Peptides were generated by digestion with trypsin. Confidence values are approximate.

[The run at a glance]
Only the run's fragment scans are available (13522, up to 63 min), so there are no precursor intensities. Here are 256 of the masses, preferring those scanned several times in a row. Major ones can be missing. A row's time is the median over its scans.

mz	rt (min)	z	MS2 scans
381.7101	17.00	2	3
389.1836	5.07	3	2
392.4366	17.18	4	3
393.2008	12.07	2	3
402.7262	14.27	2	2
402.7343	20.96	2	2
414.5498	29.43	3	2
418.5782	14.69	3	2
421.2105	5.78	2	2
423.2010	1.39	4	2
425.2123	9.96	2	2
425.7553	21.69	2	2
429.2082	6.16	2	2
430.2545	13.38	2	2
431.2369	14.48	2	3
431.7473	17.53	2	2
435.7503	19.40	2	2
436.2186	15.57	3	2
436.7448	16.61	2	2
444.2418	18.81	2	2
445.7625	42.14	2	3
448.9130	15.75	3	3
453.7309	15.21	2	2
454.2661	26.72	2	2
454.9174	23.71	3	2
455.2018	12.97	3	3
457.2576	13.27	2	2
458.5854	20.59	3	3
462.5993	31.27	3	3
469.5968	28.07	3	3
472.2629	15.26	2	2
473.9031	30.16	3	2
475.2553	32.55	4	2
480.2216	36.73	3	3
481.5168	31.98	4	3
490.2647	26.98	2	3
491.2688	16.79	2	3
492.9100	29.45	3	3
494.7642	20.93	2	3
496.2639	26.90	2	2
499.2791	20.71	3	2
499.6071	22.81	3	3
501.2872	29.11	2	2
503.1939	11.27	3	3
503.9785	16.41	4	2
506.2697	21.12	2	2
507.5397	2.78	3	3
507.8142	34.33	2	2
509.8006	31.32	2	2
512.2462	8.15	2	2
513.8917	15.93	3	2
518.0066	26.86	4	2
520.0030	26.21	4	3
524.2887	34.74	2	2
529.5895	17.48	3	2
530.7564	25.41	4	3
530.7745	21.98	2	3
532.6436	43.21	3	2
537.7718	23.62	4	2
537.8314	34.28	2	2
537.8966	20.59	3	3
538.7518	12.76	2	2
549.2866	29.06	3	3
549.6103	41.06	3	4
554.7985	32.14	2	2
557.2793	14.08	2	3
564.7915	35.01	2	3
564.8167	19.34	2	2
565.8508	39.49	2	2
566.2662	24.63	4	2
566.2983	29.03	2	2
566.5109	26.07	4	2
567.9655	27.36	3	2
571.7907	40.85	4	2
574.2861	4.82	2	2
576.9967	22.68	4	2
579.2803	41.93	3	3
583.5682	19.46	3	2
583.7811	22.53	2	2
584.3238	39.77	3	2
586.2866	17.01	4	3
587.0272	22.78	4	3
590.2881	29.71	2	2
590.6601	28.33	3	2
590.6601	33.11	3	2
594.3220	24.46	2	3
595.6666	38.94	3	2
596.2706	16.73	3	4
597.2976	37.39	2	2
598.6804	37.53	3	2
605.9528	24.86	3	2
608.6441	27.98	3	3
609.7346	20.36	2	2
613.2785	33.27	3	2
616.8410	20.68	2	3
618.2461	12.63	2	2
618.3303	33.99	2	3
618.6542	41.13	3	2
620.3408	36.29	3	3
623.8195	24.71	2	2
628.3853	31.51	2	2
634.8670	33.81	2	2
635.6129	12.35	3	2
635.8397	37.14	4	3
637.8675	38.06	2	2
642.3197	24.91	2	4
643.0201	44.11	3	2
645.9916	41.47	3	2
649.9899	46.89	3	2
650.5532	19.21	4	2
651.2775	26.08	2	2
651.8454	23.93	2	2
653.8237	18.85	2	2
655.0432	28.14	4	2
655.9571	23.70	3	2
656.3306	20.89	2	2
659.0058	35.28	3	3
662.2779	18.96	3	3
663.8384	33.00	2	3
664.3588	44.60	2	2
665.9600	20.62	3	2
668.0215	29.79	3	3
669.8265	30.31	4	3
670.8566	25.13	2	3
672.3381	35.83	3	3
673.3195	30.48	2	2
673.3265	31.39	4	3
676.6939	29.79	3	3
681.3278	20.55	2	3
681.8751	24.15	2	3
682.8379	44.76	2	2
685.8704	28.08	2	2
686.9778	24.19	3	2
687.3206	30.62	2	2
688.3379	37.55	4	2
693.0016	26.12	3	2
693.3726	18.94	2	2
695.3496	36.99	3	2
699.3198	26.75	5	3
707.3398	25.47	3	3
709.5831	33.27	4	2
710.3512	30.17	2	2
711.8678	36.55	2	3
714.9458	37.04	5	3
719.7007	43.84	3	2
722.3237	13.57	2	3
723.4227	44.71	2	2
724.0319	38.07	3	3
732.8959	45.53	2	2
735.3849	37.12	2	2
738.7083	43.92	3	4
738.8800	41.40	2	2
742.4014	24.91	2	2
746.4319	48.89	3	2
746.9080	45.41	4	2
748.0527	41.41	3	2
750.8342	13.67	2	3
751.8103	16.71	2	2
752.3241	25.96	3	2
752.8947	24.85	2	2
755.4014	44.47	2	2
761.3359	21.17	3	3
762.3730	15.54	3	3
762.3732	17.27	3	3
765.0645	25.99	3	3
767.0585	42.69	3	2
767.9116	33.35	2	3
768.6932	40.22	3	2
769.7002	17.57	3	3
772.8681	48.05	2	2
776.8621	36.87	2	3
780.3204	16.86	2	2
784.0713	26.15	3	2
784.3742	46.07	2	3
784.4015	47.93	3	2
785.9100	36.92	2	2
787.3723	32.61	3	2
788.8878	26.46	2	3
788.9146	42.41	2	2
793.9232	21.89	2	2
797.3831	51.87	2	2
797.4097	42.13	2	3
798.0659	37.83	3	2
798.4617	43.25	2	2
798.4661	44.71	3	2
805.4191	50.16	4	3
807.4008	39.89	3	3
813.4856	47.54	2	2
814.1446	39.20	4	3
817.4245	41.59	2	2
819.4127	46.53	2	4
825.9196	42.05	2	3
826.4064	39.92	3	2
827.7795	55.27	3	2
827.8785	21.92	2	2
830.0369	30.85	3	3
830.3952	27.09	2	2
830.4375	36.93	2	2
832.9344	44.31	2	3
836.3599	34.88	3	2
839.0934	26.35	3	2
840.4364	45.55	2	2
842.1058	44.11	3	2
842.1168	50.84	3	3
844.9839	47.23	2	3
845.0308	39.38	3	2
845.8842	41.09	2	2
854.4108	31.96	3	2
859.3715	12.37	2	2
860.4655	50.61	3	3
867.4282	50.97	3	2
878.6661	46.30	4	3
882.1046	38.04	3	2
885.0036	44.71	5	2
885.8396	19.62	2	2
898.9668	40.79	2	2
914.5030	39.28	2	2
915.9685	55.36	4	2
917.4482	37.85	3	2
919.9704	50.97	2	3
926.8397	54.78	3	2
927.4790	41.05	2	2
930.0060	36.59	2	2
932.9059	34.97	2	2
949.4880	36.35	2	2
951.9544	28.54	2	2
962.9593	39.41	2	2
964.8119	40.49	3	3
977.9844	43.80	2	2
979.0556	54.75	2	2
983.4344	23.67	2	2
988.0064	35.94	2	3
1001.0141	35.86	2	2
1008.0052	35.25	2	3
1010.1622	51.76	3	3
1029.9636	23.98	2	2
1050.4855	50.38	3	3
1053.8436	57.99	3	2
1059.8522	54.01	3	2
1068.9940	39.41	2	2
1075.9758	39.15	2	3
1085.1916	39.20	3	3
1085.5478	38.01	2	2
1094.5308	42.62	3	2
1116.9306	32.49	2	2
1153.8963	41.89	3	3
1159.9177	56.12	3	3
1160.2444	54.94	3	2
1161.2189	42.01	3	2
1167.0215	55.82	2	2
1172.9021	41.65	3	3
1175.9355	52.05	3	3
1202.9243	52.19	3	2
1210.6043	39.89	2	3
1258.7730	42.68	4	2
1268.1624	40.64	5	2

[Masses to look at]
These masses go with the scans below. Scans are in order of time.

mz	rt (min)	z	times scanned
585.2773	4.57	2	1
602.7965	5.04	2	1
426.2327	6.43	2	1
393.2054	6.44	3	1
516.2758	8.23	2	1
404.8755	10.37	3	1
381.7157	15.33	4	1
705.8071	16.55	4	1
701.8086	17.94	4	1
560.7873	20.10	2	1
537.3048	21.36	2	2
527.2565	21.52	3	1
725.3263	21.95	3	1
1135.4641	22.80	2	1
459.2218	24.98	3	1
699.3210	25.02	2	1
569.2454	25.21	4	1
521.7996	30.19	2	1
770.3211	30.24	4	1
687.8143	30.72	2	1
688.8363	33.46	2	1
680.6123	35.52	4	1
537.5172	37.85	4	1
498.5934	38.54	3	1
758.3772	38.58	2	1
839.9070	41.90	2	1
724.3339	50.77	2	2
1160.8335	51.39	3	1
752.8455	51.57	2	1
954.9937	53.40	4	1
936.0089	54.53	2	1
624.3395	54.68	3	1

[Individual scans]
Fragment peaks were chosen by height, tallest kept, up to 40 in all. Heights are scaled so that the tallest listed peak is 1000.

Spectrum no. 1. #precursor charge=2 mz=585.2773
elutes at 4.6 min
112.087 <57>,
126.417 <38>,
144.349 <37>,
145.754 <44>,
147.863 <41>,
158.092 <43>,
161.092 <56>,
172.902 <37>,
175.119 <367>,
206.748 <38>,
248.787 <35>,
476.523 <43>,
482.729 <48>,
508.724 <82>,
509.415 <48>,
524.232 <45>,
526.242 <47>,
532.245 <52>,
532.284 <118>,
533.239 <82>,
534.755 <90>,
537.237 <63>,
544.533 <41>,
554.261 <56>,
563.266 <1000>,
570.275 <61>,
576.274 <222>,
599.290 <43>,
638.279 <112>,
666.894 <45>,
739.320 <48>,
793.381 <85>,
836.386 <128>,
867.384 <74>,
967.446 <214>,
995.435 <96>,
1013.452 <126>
Matched peaks:
m/z 112.087: R-NH3 immonium
m/z 158.092: y1-NH3+
m/z 161.092: a2+
m/z 175.119: y1+
m/z 482.729: y8-NH3++
m/z 526.242: y9-NH3++
m/z 532.284: y4+
m/z 534.755: y9++
m/z 576.274: parent-H2O++
m/z 638.279: b6+
m/z 739.320: b7+
m/z 836.386: y7-NH3+
m/z 867.384: b8+
m/z 967.446: a9+
m/z 995.435: b9+
Hits:
1. TSQGLETQQR, carrying a sodium ion in place of a proton (+21.982 Da) at an undetermined site (confidence 45%)
2. RC(cam)YSGGSVQR (confidence 20%)

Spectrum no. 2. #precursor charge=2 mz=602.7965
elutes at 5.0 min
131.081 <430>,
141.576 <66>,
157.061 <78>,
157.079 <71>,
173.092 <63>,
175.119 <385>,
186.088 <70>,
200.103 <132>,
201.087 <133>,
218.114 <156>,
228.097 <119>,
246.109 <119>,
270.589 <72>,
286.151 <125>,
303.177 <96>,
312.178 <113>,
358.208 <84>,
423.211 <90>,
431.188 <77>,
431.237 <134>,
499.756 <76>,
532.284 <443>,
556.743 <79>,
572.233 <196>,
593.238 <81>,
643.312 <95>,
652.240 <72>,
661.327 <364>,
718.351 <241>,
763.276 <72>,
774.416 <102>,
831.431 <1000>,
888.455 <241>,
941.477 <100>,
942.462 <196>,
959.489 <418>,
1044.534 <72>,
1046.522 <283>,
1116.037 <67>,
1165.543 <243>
Matched peaks: -
Hits: no reliable match

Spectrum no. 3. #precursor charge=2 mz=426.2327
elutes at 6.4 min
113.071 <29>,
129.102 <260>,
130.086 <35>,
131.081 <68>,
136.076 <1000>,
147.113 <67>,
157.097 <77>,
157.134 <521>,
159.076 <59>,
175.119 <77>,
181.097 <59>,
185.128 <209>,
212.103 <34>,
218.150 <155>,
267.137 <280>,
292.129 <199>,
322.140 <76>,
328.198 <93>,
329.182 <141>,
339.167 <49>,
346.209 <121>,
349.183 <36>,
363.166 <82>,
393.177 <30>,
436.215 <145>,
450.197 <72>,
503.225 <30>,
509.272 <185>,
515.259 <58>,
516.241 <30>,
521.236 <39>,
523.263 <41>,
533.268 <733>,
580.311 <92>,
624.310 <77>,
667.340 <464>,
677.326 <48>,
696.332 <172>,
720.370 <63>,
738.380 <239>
Matched peaks:
m/z 129.102: y1-H2O+
m/z 130.086: y1-NH3+
m/z 131.081: internal AS-CO
m/z 136.076: Y immonium
m/z 147.113: y1+
m/z 157.134: a2+
m/z 159.076: internal AS
m/z 185.128: b2+
m/z 218.150: y2+
m/z 292.129: internal YQ
m/z 322.140: internal SAY
m/z 328.198: y3-H2O+
m/z 329.182: y3-NH3+
m/z 346.209: y3+
m/z 363.166: internal AYQ
m/z 393.177: internal ASAY
m/z 450.197: internal SAYQ
m/z 509.272: y4+
m/z 580.311: y5+
m/z 667.340: y6+
m/z 720.370: y7-H2O+
m/z 738.380: y7+
Hits:
1. LASAYQAK (confidence 99%)
Looks chimeric with: GVYPSSSR (2+), giving b2+ 157.097, y1+ 175.119, y3+ 349.183, y4+ 436.215, y5+ 533.268, y6+ 696.332

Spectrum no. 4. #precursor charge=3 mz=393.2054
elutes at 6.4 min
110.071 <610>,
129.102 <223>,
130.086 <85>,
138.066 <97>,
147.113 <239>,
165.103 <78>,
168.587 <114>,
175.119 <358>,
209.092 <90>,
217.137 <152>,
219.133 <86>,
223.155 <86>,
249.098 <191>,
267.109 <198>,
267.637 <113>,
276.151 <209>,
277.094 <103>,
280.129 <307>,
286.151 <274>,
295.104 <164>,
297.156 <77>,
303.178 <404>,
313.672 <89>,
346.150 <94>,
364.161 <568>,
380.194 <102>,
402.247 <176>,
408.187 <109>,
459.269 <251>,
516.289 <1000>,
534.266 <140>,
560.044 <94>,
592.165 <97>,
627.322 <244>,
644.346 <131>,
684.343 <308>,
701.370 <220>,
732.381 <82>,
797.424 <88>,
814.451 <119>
Matched peaks:
m/z 110.071: H immonium
m/z 175.119: y1+
m/z 209.092: b2-H2O+
m/z 249.098: internal EH-H2O
m/z 267.109: internal EH
m/z 267.637: b5++
m/z 286.151: y2-NH3+
m/z 303.178: y2+
m/z 346.150: b3-H2O+
m/z 364.161: b3+
m/z 380.194: internal EHL
m/z 402.247: y3+
m/z 459.269: y4+
m/z 516.289: y5+
m/z 534.266: b5+
m/z 627.322: y6-NH3+
m/z 644.346: y6+
m/z 684.343: y7-NH3+
m/z 701.370: y7+
m/z 797.424: y8-NH3+
m/z 814.451: y8+
Hits:
1. PEHLGQGGVQR (confidence 99%)

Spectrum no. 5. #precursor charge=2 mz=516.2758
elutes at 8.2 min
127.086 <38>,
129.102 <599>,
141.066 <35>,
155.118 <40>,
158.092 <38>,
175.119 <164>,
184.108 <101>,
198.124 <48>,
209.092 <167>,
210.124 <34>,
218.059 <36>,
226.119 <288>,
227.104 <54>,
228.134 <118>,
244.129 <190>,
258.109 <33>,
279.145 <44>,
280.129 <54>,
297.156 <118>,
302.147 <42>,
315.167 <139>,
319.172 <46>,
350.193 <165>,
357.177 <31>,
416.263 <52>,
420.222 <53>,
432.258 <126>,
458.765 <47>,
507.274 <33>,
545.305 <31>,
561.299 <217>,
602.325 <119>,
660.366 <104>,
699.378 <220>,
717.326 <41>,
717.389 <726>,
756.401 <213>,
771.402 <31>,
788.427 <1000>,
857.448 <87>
Matched peaks:
m/z 158.092: y1-NH3+
m/z 175.119: y1+
m/z 226.119: b2-H2O+
m/z 227.104: b2-NH3+
m/z 228.134: internal AGV
m/z 244.129: b2+
m/z 297.156: b3-H2O+
m/z 302.147: y3-NH3+
m/z 315.167: b3+
m/z 319.172: y3+
m/z 350.193: y7-H2O++
m/z 357.177: internal AGVE
m/z 432.258: y4+
m/z 458.765: y9++
m/z 507.274: parent-H2O++
m/z 561.299: y5+
m/z 660.366: y6+
m/z 699.378: y7-H2O+
m/z 717.389: y7+
m/z 771.402: y8-NH3+
m/z 788.427: y8+
Hits:
1. DKAGVELSGR (confidence 99%)
Looks chimeric with: SSTGPGEQLR (2+), giving y3+ 416.263, y4+ 545.305, y5+ 602.325, y7+ 756.401, y8+ 857.448

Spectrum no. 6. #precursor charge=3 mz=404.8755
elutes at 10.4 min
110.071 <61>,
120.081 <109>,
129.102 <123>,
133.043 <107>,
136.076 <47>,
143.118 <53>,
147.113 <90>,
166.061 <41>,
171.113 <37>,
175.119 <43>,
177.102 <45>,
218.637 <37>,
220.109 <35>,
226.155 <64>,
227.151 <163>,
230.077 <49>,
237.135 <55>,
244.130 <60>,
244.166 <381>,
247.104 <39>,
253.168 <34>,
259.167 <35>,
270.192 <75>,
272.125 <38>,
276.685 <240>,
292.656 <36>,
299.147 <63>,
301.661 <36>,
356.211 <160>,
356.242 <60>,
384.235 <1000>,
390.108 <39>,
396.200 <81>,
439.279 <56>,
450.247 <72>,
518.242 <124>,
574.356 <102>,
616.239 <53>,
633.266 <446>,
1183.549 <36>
Matched peaks:
m/z 129.102: y1-H2O+
m/z 133.043: C(cam) immonium
m/z 147.113: y1+
m/z 226.155: y2-H2O+
m/z 230.077: internal DN
m/z 244.166: y2+
m/z 253.168: b2-NH3+
m/z 270.192: b2+
m/z 356.242: a3+
m/z 384.235: b3+
m/z 390.108: internal DNC(cam)
m/z 518.242: y4+
m/z 616.239: y5-NH3+
m/z 633.266: y5+
Hits:
1. IRNPVDNC(cam)PK (confidence 99%)

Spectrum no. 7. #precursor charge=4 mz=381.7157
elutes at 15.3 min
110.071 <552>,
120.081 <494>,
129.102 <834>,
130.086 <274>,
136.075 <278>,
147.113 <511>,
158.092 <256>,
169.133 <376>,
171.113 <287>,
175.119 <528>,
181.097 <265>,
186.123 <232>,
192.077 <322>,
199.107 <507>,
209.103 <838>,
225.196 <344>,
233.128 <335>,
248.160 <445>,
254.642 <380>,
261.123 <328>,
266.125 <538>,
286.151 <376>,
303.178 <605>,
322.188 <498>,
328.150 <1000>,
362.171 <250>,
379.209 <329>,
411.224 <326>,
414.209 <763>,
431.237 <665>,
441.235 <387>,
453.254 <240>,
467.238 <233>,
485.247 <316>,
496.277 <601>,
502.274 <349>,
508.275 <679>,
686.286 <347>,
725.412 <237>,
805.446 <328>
Matched peaks:
m/z 110.071: H immonium
m/z 120.081: F immonium
m/z 158.092: y1-NH3+
m/z 175.119: y1+
m/z 266.125: b2+
m/z 286.151: y2-NH3+
m/z 303.178: y2+
m/z 322.188: internal HIA
m/z 379.209: b3+
m/z 414.209: y3-NH3+
m/z 431.237: y3+
m/z 453.254: b8-H2O++
m/z 485.247: y4-NH3+
m/z 502.274: y4+
m/z 725.412: b6+
Hits:
1. (cam)-AHIAFKPTVAQQR (confidence 40%)
2. AHIAFK(cam)PTVAQQR (confidence 20%)
3. AH(cam)IAFKPTVAQQR (confidence 5%)

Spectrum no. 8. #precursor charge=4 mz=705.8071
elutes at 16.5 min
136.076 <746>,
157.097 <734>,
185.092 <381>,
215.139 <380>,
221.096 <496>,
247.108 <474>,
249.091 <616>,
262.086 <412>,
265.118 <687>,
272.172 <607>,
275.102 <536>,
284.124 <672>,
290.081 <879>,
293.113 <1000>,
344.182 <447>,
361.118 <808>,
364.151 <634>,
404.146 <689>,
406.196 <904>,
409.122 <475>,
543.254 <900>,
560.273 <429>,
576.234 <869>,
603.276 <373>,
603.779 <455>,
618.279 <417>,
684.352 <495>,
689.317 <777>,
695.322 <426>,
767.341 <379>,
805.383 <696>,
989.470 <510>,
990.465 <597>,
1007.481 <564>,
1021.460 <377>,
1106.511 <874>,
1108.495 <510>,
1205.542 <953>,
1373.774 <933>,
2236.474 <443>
Matched peaks:
m/z 136.076: Y immonium
m/z 185.092: b2-CH4SO+
m/z 221.096: a2+
m/z 249.091: b2+
m/z 361.118: internal C(cam)EA
m/z 406.196: y4+
m/z 409.122: b3+
m/z 543.254: y5+
m/z 603.276: y11++
m/z 603.779: y23++++
m/z 695.322: y13-H2O++
m/z 805.383: y7+
m/z 1021.460: y9+
m/z 1106.511: y21++
m/z 1108.495: y10+
m/z 1205.542: y11+
Hits:
1. M(ox)TC(cam)EAPPSVEHGTTTPSSEVYHSGDK (confidence 90%)

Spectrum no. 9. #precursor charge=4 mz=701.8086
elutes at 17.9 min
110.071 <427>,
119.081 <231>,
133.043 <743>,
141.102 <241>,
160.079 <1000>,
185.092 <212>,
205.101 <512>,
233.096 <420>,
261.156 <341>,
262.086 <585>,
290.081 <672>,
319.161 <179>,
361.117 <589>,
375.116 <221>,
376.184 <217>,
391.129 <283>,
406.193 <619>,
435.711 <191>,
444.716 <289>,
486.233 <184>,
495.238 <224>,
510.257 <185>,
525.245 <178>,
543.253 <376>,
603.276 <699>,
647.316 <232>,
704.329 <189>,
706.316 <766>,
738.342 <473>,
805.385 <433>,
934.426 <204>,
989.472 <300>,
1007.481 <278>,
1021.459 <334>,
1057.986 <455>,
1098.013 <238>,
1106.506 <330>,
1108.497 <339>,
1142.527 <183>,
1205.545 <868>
Relative to scan 8, the neutral mass is about 15.99 Da lighter. Shared peaks include that scan's y4+, y5+, y7+, y9+, y10+, y11+, y11++ and y21++. Moved by the same mass: that scan's b2+ to 233.096.
Matched peaks:
m/z 110.071: H immonium
m/z 133.043: C(cam) immonium
m/z 185.092: internal PS
m/z 205.101: a2+
m/z 233.096: b2+
m/z 262.086: internal TC(cam)
m/z 290.081: internal C(cam)E
m/z 319.161: y3+
m/z 361.117: internal C(cam)EA
m/z 375.116: b3-H2O+
m/z 391.129: internal TC(cam)E
m/z 406.193: y4+
m/z 510.257: internal PPSVE
m/z 525.245: y5-H2O+
m/z 543.253: y5+
m/z 603.276: y11++
m/z 647.316: internal PPSVEH
m/z 704.329: y13++
m/z 706.316: y6+
m/z 805.385: y7+
m/z 934.426: y8+
m/z 1021.459: y9+
m/z 1057.986: y20++
m/z 1106.506: y21++
m/z 1108.497: y10+
m/z 1205.545: y11+
Hits:
1. MTC(cam)EAPPSVEHGTTTPSSEVYHSGDK (confidence 99%)

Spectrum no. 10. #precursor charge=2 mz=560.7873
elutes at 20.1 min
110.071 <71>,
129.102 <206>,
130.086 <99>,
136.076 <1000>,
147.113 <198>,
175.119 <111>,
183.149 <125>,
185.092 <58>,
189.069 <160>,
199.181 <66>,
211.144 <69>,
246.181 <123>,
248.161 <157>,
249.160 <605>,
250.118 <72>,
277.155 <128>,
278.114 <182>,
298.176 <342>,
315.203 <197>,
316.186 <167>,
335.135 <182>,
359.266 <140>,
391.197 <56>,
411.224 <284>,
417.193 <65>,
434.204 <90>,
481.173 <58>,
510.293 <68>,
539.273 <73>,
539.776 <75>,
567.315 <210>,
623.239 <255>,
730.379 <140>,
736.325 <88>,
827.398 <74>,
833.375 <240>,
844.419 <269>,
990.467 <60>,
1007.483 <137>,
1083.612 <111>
Matched peaks:
m/z 129.102: y1-H2O+
m/z 130.086: y1-NH3+
m/z 136.076: Y immonium
m/z 147.113: y1+
m/z 248.161: y2+
m/z 249.160: a2+
m/z 250.118: internal YN-CO
m/z 277.155: b2+
m/z 278.114: internal YN
m/z 335.135: internal NYG
m/z 391.197: b3+
m/z 411.224: y3+
m/z 434.204: internal NYGV
m/z 510.293: y4+
m/z 567.315: y5+
m/z 730.379: y6+
m/z 827.398: y7-NH3+
m/z 844.419: y7+
m/z 1007.483: y8+
Hits:
1. LYNYGVYTK (confidence 99%)

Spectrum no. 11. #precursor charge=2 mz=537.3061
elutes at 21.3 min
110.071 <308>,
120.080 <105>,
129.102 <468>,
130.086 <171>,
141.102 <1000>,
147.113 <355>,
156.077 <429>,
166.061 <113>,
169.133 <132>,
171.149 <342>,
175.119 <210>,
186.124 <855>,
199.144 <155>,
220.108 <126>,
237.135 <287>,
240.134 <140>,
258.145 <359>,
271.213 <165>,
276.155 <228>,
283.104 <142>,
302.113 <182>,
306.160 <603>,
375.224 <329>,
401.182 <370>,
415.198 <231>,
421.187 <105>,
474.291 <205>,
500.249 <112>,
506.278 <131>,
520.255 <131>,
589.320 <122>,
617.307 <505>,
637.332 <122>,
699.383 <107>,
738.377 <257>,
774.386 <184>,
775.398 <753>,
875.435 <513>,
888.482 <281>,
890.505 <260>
Matched peaks:
m/z 129.102: y1-H2O+
m/z 130.086: y1-NH3+
m/z 147.113: y1+
m/z 186.124: b1+
m/z 258.145: y2-H2O+
m/z 271.213: a2+
m/z 276.155: y2+
m/z 375.224: y3+
m/z 401.182: internal WDV
m/z 415.198: internal IWD
m/z 474.291: y4+
m/z 500.249: internal WDVV
m/z 589.320: y5+
m/z 699.383: b5+
m/z 775.398: y6+
m/z 888.482: y7+
Hits:
1. (cam)-KIWDVVEK (confidence 80%)
2. K(cam)IWDVVEK (confidence 10%)

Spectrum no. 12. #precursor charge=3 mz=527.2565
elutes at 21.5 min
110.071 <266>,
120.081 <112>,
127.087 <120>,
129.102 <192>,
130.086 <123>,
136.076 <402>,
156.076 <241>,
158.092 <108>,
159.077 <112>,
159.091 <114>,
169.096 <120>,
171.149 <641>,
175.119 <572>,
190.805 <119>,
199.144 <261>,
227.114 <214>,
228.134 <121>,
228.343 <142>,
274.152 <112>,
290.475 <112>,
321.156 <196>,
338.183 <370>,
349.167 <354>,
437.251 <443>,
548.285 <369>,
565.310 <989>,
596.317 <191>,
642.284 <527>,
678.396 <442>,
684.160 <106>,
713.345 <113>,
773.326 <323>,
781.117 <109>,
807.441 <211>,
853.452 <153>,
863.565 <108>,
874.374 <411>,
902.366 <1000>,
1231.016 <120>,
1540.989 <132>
Matched peaks:
m/z 127.087: a2+
m/z 136.076: Y immonium
m/z 158.092: y1-NH3+
m/z 175.119: y1+
m/z 228.134: a3+
m/z 321.156: y2-NH3+
m/z 338.183: y2+
m/z 437.251: y3+
m/z 548.285: y4-NH3+
m/z 565.310: y4+
m/z 642.284: b6+
m/z 678.396: y5+
m/z 713.345: y11++
m/z 773.326: b7+
m/z 807.441: y6+
m/z 874.374: a8+
m/z 902.366: b8+
Hits:
1. GPTRDDMEIQVYR (confidence 99%)

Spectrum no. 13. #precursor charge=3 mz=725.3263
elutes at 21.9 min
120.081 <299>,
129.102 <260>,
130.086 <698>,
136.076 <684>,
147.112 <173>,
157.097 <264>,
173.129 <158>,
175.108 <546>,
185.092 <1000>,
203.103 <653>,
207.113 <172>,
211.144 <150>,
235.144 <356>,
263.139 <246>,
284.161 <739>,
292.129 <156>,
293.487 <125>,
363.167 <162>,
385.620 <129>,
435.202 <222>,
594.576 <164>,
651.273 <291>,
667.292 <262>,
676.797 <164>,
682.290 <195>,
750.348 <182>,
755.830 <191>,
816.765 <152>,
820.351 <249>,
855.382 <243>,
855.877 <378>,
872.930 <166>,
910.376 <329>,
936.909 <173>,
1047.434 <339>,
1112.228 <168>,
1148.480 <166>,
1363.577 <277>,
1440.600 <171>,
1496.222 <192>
Matched peaks:
m/z 120.081: F immonium
m/z 129.102: y1-H2O+
m/z 130.086: y1-NH3+
m/z 136.076: Y immonium
m/z 147.112: y1+
m/z 175.108: a2+
m/z 185.092: b2-H2O+
m/z 203.103: b2+
m/z 235.144: internal VY-CO
m/z 263.139: internal VY
m/z 284.161: b3-H2O+
m/z 292.129: internal YAG
m/z 363.167: internal FSQ
m/z 435.202: y3+
m/z 651.273: y5+
m/z 682.290: y11++
m/z 750.348: y6+
m/z 755.830: y12++
m/z 855.382: y15++
m/z 855.877: y15++ M+1
m/z 910.376: y7+
m/z 936.909: y16++
m/z 1047.434: y8+
m/z 1148.480: y9+
m/z 1363.577: y11+
Hits:
1. TTVYAGAFSQTHC(cam)VTDC(cam)QK (confidence 99%)

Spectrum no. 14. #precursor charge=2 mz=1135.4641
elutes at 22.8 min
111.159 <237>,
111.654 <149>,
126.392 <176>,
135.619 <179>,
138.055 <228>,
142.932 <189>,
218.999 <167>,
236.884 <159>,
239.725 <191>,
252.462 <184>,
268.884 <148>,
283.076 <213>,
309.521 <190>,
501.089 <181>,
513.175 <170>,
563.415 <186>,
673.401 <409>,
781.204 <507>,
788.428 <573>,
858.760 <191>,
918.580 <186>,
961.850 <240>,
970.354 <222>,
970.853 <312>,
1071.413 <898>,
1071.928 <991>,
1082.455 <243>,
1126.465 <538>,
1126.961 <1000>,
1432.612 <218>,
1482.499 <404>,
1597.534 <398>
Matched peaks:
m/z 673.401: y6+
m/z 781.204: b6+
m/z 788.428: y7+
m/z 961.850: b16-NH3++
m/z 970.354: b16++
m/z 970.853: b16++ M+1
m/z 1126.465: parent-H2O++
m/z 1126.961: parent-NH3++
m/z 1482.499: b12+
m/z 1597.534: b13+
Hits:
1. EC(cam)C(cam)HGDLLEC(cam)ADDRADLAK and a sodium ion in place of a proton (+21.982 Da), position not fixed by the fragments (confidence 40%)

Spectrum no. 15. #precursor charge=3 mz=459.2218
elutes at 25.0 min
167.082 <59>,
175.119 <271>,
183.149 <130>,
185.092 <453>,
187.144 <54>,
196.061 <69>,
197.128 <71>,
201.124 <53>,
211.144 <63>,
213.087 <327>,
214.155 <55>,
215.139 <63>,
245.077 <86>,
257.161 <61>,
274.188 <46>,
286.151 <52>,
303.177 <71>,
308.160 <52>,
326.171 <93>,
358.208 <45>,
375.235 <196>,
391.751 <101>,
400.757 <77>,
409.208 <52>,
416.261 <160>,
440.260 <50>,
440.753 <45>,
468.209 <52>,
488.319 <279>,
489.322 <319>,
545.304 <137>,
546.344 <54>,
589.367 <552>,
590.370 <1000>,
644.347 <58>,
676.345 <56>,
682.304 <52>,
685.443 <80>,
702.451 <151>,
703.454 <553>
Matched peaks:
m/z 175.119: y1+
m/z 214.155: a2+
m/z 286.151: y2-NH3+
m/z 303.177: y2+
m/z 416.261: y3+
m/z 468.209: b4-H2O+
m/z 545.304: y4+
m/z 676.345: y5+
m/z 682.304: b6-H2O+
Hits:
1. QIDEVDMELQR (confidence 90%)
Looks chimeric with: DPLTITVR (2+), giving b2+ 213.087, y2+ 274.188, b3+ 326.171, y3+ 375.235, y4+ 488.319, y5+ 589.367, y6+ 702.451

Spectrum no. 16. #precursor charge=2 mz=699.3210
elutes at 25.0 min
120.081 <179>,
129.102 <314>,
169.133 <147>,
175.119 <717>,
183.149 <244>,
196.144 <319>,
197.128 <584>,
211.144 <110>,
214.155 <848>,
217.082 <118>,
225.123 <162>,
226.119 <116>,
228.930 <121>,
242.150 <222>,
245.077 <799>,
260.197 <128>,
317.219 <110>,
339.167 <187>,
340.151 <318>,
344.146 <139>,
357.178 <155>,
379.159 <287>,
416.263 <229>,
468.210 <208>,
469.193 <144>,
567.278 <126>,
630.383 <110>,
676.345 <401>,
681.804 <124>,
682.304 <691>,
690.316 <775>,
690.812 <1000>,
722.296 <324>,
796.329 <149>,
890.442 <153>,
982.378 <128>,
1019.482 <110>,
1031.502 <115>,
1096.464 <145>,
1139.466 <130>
Against scan 15, the neutral mass is about 21.98 Da heavier. The peaks in common include that scan's y1+, y3+ and y5+.
Matched peaks:
m/z 175.119: y1+
m/z 214.155: a2+
m/z 225.123: b2-NH3+
m/z 242.150: b2+
m/z 344.146: internal EVD
m/z 379.159: b3+
m/z 416.263: y3+
m/z 676.345: y5+
m/z 690.316: parent-H2O++
m/z 690.812: parent-NH3++
m/z 722.296: b6+
m/z 890.442: y7+
m/z 982.378: b8+
m/z 1019.482: y8+
m/z 1139.466: y9-NH3+
Hits:
1. QIDEVDMELQR with a sodium ion in place of a proton (+21.982 Da); the site is not settled (confidence 90%)

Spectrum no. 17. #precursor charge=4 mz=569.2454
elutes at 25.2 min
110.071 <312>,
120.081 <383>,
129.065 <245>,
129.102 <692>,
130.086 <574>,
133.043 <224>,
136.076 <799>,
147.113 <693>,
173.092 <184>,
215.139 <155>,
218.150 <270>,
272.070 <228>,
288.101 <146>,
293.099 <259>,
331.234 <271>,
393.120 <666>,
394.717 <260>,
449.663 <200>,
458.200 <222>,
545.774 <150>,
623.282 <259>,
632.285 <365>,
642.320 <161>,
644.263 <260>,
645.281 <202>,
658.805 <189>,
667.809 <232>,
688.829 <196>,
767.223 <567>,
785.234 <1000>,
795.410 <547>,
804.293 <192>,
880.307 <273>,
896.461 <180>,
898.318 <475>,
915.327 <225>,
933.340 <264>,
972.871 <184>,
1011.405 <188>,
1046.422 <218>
Matched peaks: -
Hits: unknown

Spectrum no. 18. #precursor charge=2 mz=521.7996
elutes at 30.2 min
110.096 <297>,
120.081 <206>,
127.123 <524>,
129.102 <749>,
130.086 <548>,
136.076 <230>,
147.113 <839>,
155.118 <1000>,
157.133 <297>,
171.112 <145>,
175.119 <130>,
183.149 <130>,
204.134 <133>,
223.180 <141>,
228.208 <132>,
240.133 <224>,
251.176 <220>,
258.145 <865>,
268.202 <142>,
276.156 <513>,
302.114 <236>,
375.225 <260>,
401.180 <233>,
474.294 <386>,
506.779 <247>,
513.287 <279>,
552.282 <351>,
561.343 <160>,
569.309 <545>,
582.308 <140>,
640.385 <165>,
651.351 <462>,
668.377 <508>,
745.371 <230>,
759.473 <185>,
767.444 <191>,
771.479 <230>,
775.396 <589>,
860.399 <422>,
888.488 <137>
Matched peaks:
m/z 127.123: a1+
m/z 129.102: y1-H2O+
m/z 130.086: y1-NH3+
m/z 147.113: y1+
m/z 155.118: b1+
m/z 251.176: b2-NH3+
m/z 258.145: y2-H2O+
m/z 268.202: b2+
m/z 276.156: y2+
m/z 302.114: internal WD
m/z 375.225: y3+
m/z 401.180: internal WDV
m/z 474.294: y4+
m/z 513.287: parent-NH3++
m/z 552.282: b4-NH3+
m/z 569.309: b4+
m/z 640.385: a5+
m/z 651.351: b5-NH3+
m/z 668.377: b5+
m/z 767.444: b6+
m/z 775.396: y6+
m/z 888.488: y7+
Hits:
1. (+26)-KIWDVVEK (confidence 90%)

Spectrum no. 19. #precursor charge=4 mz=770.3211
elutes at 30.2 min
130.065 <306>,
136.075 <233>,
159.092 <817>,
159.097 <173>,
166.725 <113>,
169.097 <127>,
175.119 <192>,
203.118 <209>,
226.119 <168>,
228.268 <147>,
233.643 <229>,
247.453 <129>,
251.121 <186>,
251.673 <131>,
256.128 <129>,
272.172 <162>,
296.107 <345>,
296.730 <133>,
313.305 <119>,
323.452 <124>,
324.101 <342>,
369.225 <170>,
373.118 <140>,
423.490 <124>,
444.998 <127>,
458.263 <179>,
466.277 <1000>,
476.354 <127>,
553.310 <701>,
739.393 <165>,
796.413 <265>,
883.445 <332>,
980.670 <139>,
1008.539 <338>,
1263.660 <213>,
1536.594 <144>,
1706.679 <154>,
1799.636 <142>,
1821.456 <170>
Matched peaks:
m/z 136.075: Y immonium
m/z 159.092: W immonium
m/z 175.119: y1+
m/z 233.643: y4++
m/z 272.172: y2+
m/z 296.107: a2+
m/z 324.101: b2+
m/z 369.225: y3+
m/z 466.277: y4+
m/z 553.310: y5+
m/z 739.393: y6+
m/z 796.413: y7+
m/z 883.445: y8+
Hits:
1. C(cam)YEGYSLQNDQNTMTC(cam)TESGWSPPPR (confidence 90%)

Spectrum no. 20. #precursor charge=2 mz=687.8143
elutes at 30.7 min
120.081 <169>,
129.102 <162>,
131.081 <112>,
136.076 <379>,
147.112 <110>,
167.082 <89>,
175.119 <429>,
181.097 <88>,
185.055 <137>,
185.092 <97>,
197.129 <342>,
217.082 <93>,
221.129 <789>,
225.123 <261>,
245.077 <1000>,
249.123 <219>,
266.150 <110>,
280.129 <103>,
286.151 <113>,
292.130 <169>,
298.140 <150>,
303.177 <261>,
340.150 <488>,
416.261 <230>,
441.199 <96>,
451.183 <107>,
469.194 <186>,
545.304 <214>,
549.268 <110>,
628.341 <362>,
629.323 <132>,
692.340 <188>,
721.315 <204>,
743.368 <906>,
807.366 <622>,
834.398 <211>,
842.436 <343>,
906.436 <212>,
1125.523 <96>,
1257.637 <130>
Against scan 15, this peptide measures about 1.03 Da lighter. The peaks in common include scan 15's y1+, y2+, y3+ and y4+.
Matched peaks:
m/z 175.119: y1+
m/z 197.129: a2+
m/z 225.123: b2+
m/z 286.151: y2-NH3+
m/z 303.177: y2+
m/z 340.150: b3+
m/z 416.261: y3+
m/z 441.199: a4+
m/z 451.183: b4-H2O+
m/z 469.194: b4+
m/z 545.304: y4+
m/z 628.341: y5-CH4SO+
m/z 692.340: y5+
m/z 743.368: y6-CH4SO+
m/z 807.366: y6+
m/z 842.436: y7-CH4SO+
m/z 906.436: y7+
Hits:
1. (pyro)-QIDEVDM(ox)ELQR (confidence 99%)
Looks chimeric with: TFYQIGDSWEK (2+), giving y1+ 147.112, b2+ 249.123, y4+ 549.268, y6+ 721.315, y7+ 834.398, y9+ 1125.523

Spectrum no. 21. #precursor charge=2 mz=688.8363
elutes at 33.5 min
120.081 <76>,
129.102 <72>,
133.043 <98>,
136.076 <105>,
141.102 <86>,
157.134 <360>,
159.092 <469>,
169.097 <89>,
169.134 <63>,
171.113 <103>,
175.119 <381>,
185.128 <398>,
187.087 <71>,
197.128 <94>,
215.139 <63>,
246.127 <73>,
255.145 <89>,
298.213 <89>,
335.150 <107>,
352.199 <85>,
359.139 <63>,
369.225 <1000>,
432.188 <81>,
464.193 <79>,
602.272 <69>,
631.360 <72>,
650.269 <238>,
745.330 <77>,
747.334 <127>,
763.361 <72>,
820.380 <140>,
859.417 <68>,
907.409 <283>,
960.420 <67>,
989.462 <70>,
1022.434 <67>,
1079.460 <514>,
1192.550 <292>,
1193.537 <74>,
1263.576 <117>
Matched peaks:
m/z 133.043: C(cam) immonium
m/z 157.134: a2+
m/z 159.092: W immonium
m/z 171.113: internal LG
m/z 175.119: y1+
m/z 185.128: b2+
m/z 298.213: b3+
m/z 335.150: y2+
m/z 464.193: y3+
m/z 650.269: y4+
m/z 763.361: y5+
m/z 820.380: y6+
m/z 907.409: y7+
m/z 1022.434: y8+
m/z 1079.460: y9+
m/z 1192.550: y10+
m/z 1263.576: y11+
Hits:
1. LALGDSGLWEC(cam)R (confidence 99%)

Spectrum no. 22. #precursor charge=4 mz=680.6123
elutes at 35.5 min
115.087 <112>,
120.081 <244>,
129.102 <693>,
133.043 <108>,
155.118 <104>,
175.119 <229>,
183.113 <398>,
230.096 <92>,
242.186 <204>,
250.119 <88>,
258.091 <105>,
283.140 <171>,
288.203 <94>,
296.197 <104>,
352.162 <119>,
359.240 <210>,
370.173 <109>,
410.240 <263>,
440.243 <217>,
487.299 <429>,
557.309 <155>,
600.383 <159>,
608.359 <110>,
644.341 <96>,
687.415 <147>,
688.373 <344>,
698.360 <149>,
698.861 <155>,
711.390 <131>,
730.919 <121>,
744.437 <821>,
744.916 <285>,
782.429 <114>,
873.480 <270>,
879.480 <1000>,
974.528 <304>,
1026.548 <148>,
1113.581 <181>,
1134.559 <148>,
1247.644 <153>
Matched peaks:
m/z 133.043: C(cam) immonium
m/z 175.119: y1+
m/z 230.096: internal PC(cam)-CO
m/z 242.186: b2+
m/z 258.091: internal PC(cam)
m/z 288.203: y2+
m/z 359.240: y3+
m/z 487.299: y4+
m/z 600.383: y5+
m/z 608.359: b10++
m/z 687.415: y6+
m/z 688.373: b11++
m/z 744.437: y7+
m/z 744.916: b12++
m/z 873.480: y8+
m/z 974.528: y9+
m/z 1134.559: y10+
Hits:
1. LKYETTIRPIC(cam)LPC(cam)TEGSIQALR (confidence 99%)

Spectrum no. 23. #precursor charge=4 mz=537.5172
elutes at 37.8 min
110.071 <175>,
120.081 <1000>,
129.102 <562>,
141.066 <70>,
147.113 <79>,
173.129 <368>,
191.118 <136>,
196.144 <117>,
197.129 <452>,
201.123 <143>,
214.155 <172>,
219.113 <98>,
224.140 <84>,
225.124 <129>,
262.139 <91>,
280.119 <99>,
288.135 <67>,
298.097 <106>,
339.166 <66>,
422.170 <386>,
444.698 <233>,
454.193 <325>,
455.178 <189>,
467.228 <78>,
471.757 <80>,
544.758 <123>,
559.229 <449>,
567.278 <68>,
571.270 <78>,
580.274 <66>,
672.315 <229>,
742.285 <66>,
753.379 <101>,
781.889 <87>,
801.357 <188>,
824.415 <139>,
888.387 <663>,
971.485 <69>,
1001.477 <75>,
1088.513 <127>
Matched peaks:
m/z 110.071: H immonium
m/z 120.081: F immonium
m/z 129.102: y1-H2O+
m/z 147.113: y1+
m/z 173.129: internal SL-CO
m/z 191.118: internal AF-CO
m/z 201.123: internal SL
m/z 214.155: a2+
m/z 219.113: internal AF
m/z 224.140: b2-H2O+
m/z 225.124: b2-NH3+
m/z 262.139: y2+
m/z 280.119: y4++
m/z 298.097: internal HC(cam)
m/z 339.166: b3-H2O+
m/z 422.170: y3+
m/z 444.698: y7++
m/z 454.193: b4-H2O+
m/z 455.178: b4-NH3+
m/z 467.228: internal SELH
m/z 544.758: y9++
m/z 559.229: y4+
m/z 567.278: b5-H2O+
m/z 571.270: y10-H2O++
m/z 580.274: y10++
m/z 672.315: y5+
m/z 753.379: b7-NH3+
m/z 781.889: y14++
m/z 801.357: y6+
m/z 824.415: b8-NH3+
m/z 888.387: y7+
m/z 971.485: b9-NH3+
m/z 1001.477: y8+
m/z 1088.513: y9+
Hits:
1. QLDDLKGAFASLSELHC(cam)DK (confidence 99%)

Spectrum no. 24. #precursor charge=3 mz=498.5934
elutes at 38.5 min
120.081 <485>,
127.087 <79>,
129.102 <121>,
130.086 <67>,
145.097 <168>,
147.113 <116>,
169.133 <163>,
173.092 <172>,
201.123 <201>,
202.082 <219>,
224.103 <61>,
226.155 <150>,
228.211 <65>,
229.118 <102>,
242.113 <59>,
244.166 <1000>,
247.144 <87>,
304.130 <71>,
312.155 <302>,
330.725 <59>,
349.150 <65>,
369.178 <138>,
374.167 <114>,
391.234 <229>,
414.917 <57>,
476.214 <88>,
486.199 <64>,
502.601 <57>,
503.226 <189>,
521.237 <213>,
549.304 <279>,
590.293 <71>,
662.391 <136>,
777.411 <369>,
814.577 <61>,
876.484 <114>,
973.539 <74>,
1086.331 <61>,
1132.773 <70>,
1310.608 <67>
Matched peaks:
m/z 120.081: F immonium
m/z 129.102: y1-H2O+
m/z 130.086: y1-NH3+
m/z 145.097: a2+
m/z 147.113: y1+
m/z 173.092: b2+
m/z 201.123: internal LS
m/z 202.082: internal SN
m/z 226.155: y2-H2O+
m/z 229.118: internal DL
m/z 242.113: b3-H2O+
m/z 244.166: y2+
m/z 312.155: internal PVD
m/z 349.150: internal SNF
m/z 374.167: b4+
m/z 391.234: y3+
m/z 503.226: b5-H2O+
m/z 521.237: b5+
m/z 549.304: y5+
m/z 662.391: y6+
m/z 777.411: y7+
m/z 876.484: y8+
m/z 973.539: y9+
Hits:
1. ATSNFPVDLSAFPK (confidence 99%)

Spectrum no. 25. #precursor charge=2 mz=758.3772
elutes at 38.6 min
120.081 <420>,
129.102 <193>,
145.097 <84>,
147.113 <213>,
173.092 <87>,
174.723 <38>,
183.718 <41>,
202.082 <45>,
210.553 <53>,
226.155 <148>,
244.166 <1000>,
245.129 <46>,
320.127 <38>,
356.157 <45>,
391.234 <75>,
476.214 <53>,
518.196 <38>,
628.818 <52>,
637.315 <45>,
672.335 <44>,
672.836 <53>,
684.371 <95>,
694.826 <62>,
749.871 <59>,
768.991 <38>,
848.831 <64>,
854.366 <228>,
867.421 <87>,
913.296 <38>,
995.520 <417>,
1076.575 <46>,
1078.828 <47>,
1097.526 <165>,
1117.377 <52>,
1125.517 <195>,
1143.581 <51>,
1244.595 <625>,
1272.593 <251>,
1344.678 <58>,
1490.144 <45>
Compared with scan 24, this peptide measures about 21.98 Da heavier. Shared peaks include scan 24's b2+, y1+, y2+ and y3+. Moved by the same mass: scan 24's y9+ to 995.520.
Matched peaks:
m/z 120.081: F immonium
m/z 129.102: y1-H2O+
m/z 145.097: a2+
m/z 147.113: y1+
m/z 173.092: b2+
m/z 202.082: internal SN
m/z 226.155: y2-H2O+
m/z 244.166: y2+
m/z 245.129: internal FP
m/z 356.157: b4-H2O+
m/z 391.234: y3+
m/z 628.818: y11++
m/z 672.335: y12++
m/z 672.836: y12++ M+1
m/z 749.871: parent-NH3++
m/z 854.366: b8+
m/z 995.520: y9+
m/z 1097.526: a11+
m/z 1125.517: b11+
m/z 1244.595: a12+
m/z 1272.593: b12+
Hits:
1. ATSNFPVDLSAFPK plus a sodium ion in place of a proton (+21.982 Da), site not determined (confidence 90%)

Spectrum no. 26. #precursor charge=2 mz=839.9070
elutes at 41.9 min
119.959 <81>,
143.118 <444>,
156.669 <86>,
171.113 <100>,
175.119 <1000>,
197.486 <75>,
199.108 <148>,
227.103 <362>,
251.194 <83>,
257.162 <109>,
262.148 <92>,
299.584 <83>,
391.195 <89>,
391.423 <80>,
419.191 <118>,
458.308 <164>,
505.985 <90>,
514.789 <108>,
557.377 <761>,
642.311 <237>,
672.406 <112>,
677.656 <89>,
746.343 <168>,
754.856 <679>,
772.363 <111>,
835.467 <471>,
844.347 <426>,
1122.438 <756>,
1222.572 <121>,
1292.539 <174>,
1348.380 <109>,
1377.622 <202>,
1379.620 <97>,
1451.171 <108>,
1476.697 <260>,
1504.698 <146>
Matched peaks:
m/z 143.118: a2+
m/z 171.113: b2+
m/z 175.119: y1+
m/z 257.162: y2-NH3+
m/z 391.195: a4+
m/z 419.191: b4+
m/z 458.308: y4+
m/z 557.377: y5+
m/z 672.406: y6+
m/z 746.343: y12-NH3++
m/z 754.856: y12++
m/z 835.467: y7+
m/z 844.347: b7+
m/z 1122.438: b9+
m/z 1292.539: b11+
m/z 1476.697: a13+
m/z 1504.698: b13+
Hits:
1. GIPEFYDYDVALVR + a sodium ion in place of a proton (+21.982 Da) (site open) (confidence 90%)

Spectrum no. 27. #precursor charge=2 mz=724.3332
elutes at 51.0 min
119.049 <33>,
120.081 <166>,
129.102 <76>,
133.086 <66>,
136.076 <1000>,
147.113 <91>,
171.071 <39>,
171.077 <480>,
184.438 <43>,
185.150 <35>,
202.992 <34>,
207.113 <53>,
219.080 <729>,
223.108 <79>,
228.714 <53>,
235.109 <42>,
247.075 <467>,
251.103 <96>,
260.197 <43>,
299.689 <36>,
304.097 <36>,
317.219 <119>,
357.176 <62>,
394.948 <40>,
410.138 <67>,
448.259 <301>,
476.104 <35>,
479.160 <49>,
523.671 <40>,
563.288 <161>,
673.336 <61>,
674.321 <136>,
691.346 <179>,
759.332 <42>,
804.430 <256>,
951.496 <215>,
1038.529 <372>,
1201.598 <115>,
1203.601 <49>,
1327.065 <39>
Matched peaks:
m/z 120.081: F immonium
m/z 129.102: y1-H2O+
m/z 136.076: Y immonium
m/z 147.113: y1+
m/z 207.113: internal SF-CO
m/z 219.080: a2+
m/z 223.108: internal YS-CO
m/z 235.109: internal SF
m/z 247.075: b2+
m/z 251.103: internal YS
m/z 260.197: y2+
m/z 304.097: internal DMG
m/z 317.219: y3+
m/z 357.176: internal LQD
m/z 410.138: b3+
m/z 448.259: y4+
m/z 479.160: b4-H2O+
m/z 563.288: y5+
m/z 673.336: y6-H2O+
m/z 674.321: y6-NH3+
m/z 691.346: y6+
m/z 804.430: y7+
m/z 951.496: y8+
m/z 1038.529: y9+
m/z 1201.598: y10+
Hits:
1. DMYSFLQDMGLK (confidence 99%)

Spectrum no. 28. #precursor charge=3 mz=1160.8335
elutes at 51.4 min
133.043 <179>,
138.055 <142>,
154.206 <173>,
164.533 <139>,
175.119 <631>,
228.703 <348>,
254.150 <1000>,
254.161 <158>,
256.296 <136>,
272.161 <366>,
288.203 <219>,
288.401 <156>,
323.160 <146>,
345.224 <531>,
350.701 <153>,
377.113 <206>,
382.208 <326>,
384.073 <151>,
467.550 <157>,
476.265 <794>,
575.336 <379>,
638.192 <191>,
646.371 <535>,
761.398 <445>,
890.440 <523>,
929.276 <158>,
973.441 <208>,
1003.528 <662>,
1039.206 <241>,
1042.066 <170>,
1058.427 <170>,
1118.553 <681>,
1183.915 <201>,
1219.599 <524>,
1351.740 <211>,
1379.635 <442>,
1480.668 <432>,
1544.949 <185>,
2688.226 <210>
Matched peaks:
m/z 133.043: C(cam) immonium
m/z 175.119: y1+
m/z 254.150: b3-H2O+
m/z 272.161: b3+
m/z 288.203: y2+
m/z 345.224: y3+
m/z 377.113: internal C(cam)DT
m/z 382.208: internal PVGQ
m/z 476.265: y4+
m/z 575.336: y5+
m/z 646.371: y6+
m/z 761.398: y7+
m/z 890.440: y8+
m/z 1003.528: y9+
m/z 1118.553: y10+
m/z 1219.599: y11+
m/z 1379.635: y12+
m/z 1480.668: y13+
Hits:
1. GTIYPVGQFWEEGC(cam)DTC(cam)TC(cam)TDLEDAVMGLR (confidence 90%)

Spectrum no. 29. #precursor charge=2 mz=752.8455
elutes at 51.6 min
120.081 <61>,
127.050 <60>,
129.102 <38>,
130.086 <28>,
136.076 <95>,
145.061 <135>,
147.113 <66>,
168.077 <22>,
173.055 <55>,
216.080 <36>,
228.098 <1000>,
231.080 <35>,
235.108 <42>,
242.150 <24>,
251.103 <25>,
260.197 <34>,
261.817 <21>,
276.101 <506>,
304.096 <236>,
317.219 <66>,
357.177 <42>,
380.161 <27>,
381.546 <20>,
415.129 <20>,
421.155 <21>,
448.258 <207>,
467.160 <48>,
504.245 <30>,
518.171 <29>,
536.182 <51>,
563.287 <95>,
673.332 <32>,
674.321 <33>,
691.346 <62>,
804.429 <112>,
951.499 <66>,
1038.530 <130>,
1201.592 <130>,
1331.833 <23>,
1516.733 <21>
Relative to scan 27, the neutral mass is about 57.02 Da heavier. Shared peaks include scan 27's y3+, y4+, y5+, y6+, y7+, y8+, y9+ and y10+. Shifted by that mass: that scan's b2+ to 304.096, b3+ to 467.160.
Matched peaks:
m/z 120.081: F immonium
m/z 129.102: y1-H2O+
m/z 130.086: y1-NH3+
m/z 136.076: Y immonium
m/z 145.061: a1+
m/z 147.113: y1+
m/z 173.055: b1+
m/z 235.108: internal SF
m/z 242.150: internal LQ
m/z 251.103: internal YS
m/z 260.197: y2+
m/z 276.101: a2+
m/z 304.096: b2+
m/z 317.219: y3+
m/z 357.177: internal LQD
m/z 448.258: y4+
m/z 467.160: b3+
m/z 504.245: internal FLQD
m/z 536.182: b4-H2O+
m/z 563.287: y5+
m/z 673.332: y6-H2O+
m/z 674.321: y6-NH3+
m/z 691.346: y6+
m/z 804.429: y7+
m/z 951.499: y8+
m/z 1038.530: y9+
m/z 1201.592: y10+
Hits:
1. (cam)-DMYSFLQDMGLK (confidence 65%)
2. D(cam)MYSFLQDMGLK (confidence 25%)

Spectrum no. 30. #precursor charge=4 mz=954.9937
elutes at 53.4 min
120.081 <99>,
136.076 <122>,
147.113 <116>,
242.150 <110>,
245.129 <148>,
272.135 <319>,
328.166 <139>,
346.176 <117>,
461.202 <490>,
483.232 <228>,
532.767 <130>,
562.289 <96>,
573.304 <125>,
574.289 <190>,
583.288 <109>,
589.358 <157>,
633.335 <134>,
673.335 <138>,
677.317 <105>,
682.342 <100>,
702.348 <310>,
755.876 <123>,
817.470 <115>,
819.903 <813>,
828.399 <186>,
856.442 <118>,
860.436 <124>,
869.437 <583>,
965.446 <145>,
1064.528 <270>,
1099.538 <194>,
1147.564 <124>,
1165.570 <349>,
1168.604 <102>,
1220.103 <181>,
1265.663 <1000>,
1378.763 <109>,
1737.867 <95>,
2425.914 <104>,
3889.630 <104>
Matched peaks:
m/z 120.081: F immonium
m/z 136.076: Y immonium
m/z 147.113: y1+
m/z 242.150: internal LQ
m/z 245.129: internal PF
m/z 272.135: b2+
m/z 328.166: internal PTF-H2O
m/z 346.176: internal PTF
m/z 461.202: internal PFTD
m/z 483.232: b8++
m/z 532.767: b9++
m/z 562.289: internal PSYTL
m/z 573.304: internal PTFQV
m/z 574.289: b10-H2O++
m/z 583.288: b10++
m/z 589.358: y5+
m/z 633.335: y11++
m/z 673.335: b12-H2O++
m/z 677.317: internal PSYTLD
m/z 682.342: b12++
m/z 702.348: internal PFTDLQ
m/z 755.876: b13++
m/z 817.470: y7+
m/z 819.903: b14++
m/z 828.399: b7+
m/z 860.436: b15-H2O++
m/z 869.437: b15++
m/z 965.446: b8+
m/z 1064.528: b9+
m/z 1099.538: b19++
m/z 1147.564: b10-H2O+
m/z 1165.570: b10+
m/z 1168.604: y10+
m/z 1220.103: b21++
m/z 1265.663: y11+
m/z 1378.763: y12+
m/z 1737.867: b15+
Hits:
1. RN(deam)NQNSIHVTPTFQVPFTDLQIPSYTLDLSEIK (confidence 85%)
2. RNN(deam)QNSIHVTPTFQVPFTDLQIPSYTLDLSEIK (confidence 5%)
3. RNNQN(deam)SIHVTPTFQVPFTDLQIPSYTLDLSEIK (confidence 5%)

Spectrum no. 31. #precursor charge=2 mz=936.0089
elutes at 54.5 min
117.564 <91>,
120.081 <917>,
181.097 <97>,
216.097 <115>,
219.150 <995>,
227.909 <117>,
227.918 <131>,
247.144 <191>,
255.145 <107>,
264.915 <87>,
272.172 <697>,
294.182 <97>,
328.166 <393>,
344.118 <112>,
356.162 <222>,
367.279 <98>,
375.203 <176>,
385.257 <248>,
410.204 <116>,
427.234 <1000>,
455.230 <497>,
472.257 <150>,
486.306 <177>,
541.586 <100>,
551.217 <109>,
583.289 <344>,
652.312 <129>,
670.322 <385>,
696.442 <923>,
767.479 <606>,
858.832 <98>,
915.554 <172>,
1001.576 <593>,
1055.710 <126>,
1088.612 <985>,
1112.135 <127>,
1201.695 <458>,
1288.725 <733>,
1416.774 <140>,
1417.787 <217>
Matched peaks:
m/z 120.081: F immonium
m/z 181.097: a2+
m/z 216.097: internal QS
m/z 219.150: internal FV-CO
m/z 247.144: internal FV
m/z 255.145: y2-NH3+
m/z 272.172: y2+
m/z 328.166: a3+
m/z 356.162: b3+
m/z 375.203: internal FVQ
m/z 385.257: y3+
m/z 427.234: a4+
m/z 455.230: b4+
m/z 472.257: internal PFVQ
m/z 486.306: y4+
m/z 583.289: b5+
m/z 652.312: b6-H2O+
m/z 670.322: b6+
m/z 696.442: y6+
m/z 767.479: y7+
m/z 1001.576: y9+
m/z 1088.612: y10+
m/z 1201.695: y11+
m/z 1288.725: y12+
m/z 1416.774: y13+
m/z 1417.787: y13+ M+1
Hits:
1. (pyro)-QPFVQSLSSFAPITLPR (confidence 99%)

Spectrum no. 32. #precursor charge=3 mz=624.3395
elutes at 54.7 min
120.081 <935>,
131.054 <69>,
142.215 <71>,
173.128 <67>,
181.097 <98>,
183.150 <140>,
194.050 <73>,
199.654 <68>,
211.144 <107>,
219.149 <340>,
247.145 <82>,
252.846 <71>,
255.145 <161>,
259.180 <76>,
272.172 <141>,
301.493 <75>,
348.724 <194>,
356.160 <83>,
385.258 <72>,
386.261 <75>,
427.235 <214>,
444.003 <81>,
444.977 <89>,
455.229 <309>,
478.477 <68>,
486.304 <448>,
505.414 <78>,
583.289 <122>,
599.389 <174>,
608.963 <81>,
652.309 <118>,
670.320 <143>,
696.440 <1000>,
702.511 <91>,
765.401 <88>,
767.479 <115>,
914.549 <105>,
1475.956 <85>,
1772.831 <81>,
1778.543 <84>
The same neutral mass as scan 31, at another charge and at about the same time. Shared peaks include that scan's b4+, b5+, b6+, y2+, y3+, y4+, y6+ and y7+.
Matched peaks:
m/z 120.081: F immonium
m/z 181.097: a2+
m/z 183.150: internal PI-CO
m/z 211.144: internal PI
m/z 219.149: internal FV-CO
m/z 247.145: internal FV
m/z 255.145: y2-NH3+
m/z 272.172: y2+
m/z 348.724: y6++
m/z 356.160: b3+
m/z 385.258: y3+
m/z 427.235: a4+
m/z 455.229: b4+
m/z 486.304: y4+
m/z 583.289: b5+
m/z 599.389: y5+
m/z 652.309: b6-H2O+
m/z 670.320: b6+
m/z 696.440: y6+
m/z 765.401: b7-H2O+
m/z 767.479: y7+
m/z 914.549: y8+
Hits:
1. (pyro)-QPFVQSLSSFAPITLPR (confidence 99%)

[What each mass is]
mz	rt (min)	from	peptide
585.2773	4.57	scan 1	TSQGLETQQR plus a sodium ion in place of a proton (+21.982 Da), site not determined (only a guess)
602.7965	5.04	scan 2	unlabelled
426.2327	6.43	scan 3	LASAYQAK
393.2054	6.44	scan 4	PEHLGQGGVQR
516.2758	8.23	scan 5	DKAGVELSGR
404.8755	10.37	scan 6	IRNPVDNC(cam)PK
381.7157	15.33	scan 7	(cam)-AHIAFKPTVAQQR (only a guess)
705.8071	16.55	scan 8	M(ox)TC(cam)EAPPSVEHGTTTPSSEVYHSGDK
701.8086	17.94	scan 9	MTC(cam)EAPPSVEHGTTTPSSEVYHSGDK
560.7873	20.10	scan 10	LYNYGVYTK
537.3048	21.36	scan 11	(cam)-KIWDVVEK (site uncertain)
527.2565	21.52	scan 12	GPTRDDMEIQVYR
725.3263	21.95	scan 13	TTVYAGAFSQTHC(cam)VTDC(cam)QK
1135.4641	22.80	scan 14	EC(cam)C(cam)HGDLLEC(cam)ADDRADLAK with a sodium ion in place of a proton (+21.982 Da) (unlocalised) (only a guess)
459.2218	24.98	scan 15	QIDEVDMELQR
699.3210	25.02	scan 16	QIDEVDMELQR with a sodium ion in place of a proton (+21.982 Da) (unlocalised)
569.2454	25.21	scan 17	unlabelled
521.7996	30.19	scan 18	(+26)-KIWDVVEK
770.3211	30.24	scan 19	C(cam)YEGYSLQNDQNTMTC(cam)TESGWSPPPR
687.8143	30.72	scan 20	(pyro)-QIDEVDM(ox)ELQR
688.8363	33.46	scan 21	LALGDSGLWEC(cam)R
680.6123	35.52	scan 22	LKYETTIRPIC(cam)LPC(cam)TEGSIQALR
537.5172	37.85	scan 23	QLDDLKGAFASLSELHC(cam)DK
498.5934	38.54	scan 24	ATSNFPVDLSAFPK
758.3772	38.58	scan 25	ATSNFPVDLSAFPK and a sodium ion in place of a proton (+21.982 Da), position not fixed by the fragments
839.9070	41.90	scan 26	GIPEFYDYDVALVR + a sodium ion in place of a proton (+21.982 Da) (site open)
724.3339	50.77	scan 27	DMYSFLQDMGLK
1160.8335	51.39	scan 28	GTIYPVGQFWEEGC(cam)DTC(cam)TC(cam)TDLEDAVMGLR
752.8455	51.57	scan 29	(cam)-DMYSFLQDMGLK (site uncertain)
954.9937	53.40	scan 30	RN(deam)NQNSIHVTPTFQVPFTDLQIPSYTLDLSEIK (site uncertain)
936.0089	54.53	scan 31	(pyro)-QPFVQSLSSFAPITLPR
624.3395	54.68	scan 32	(pyro)-QPFVQSLSSFAPITLPR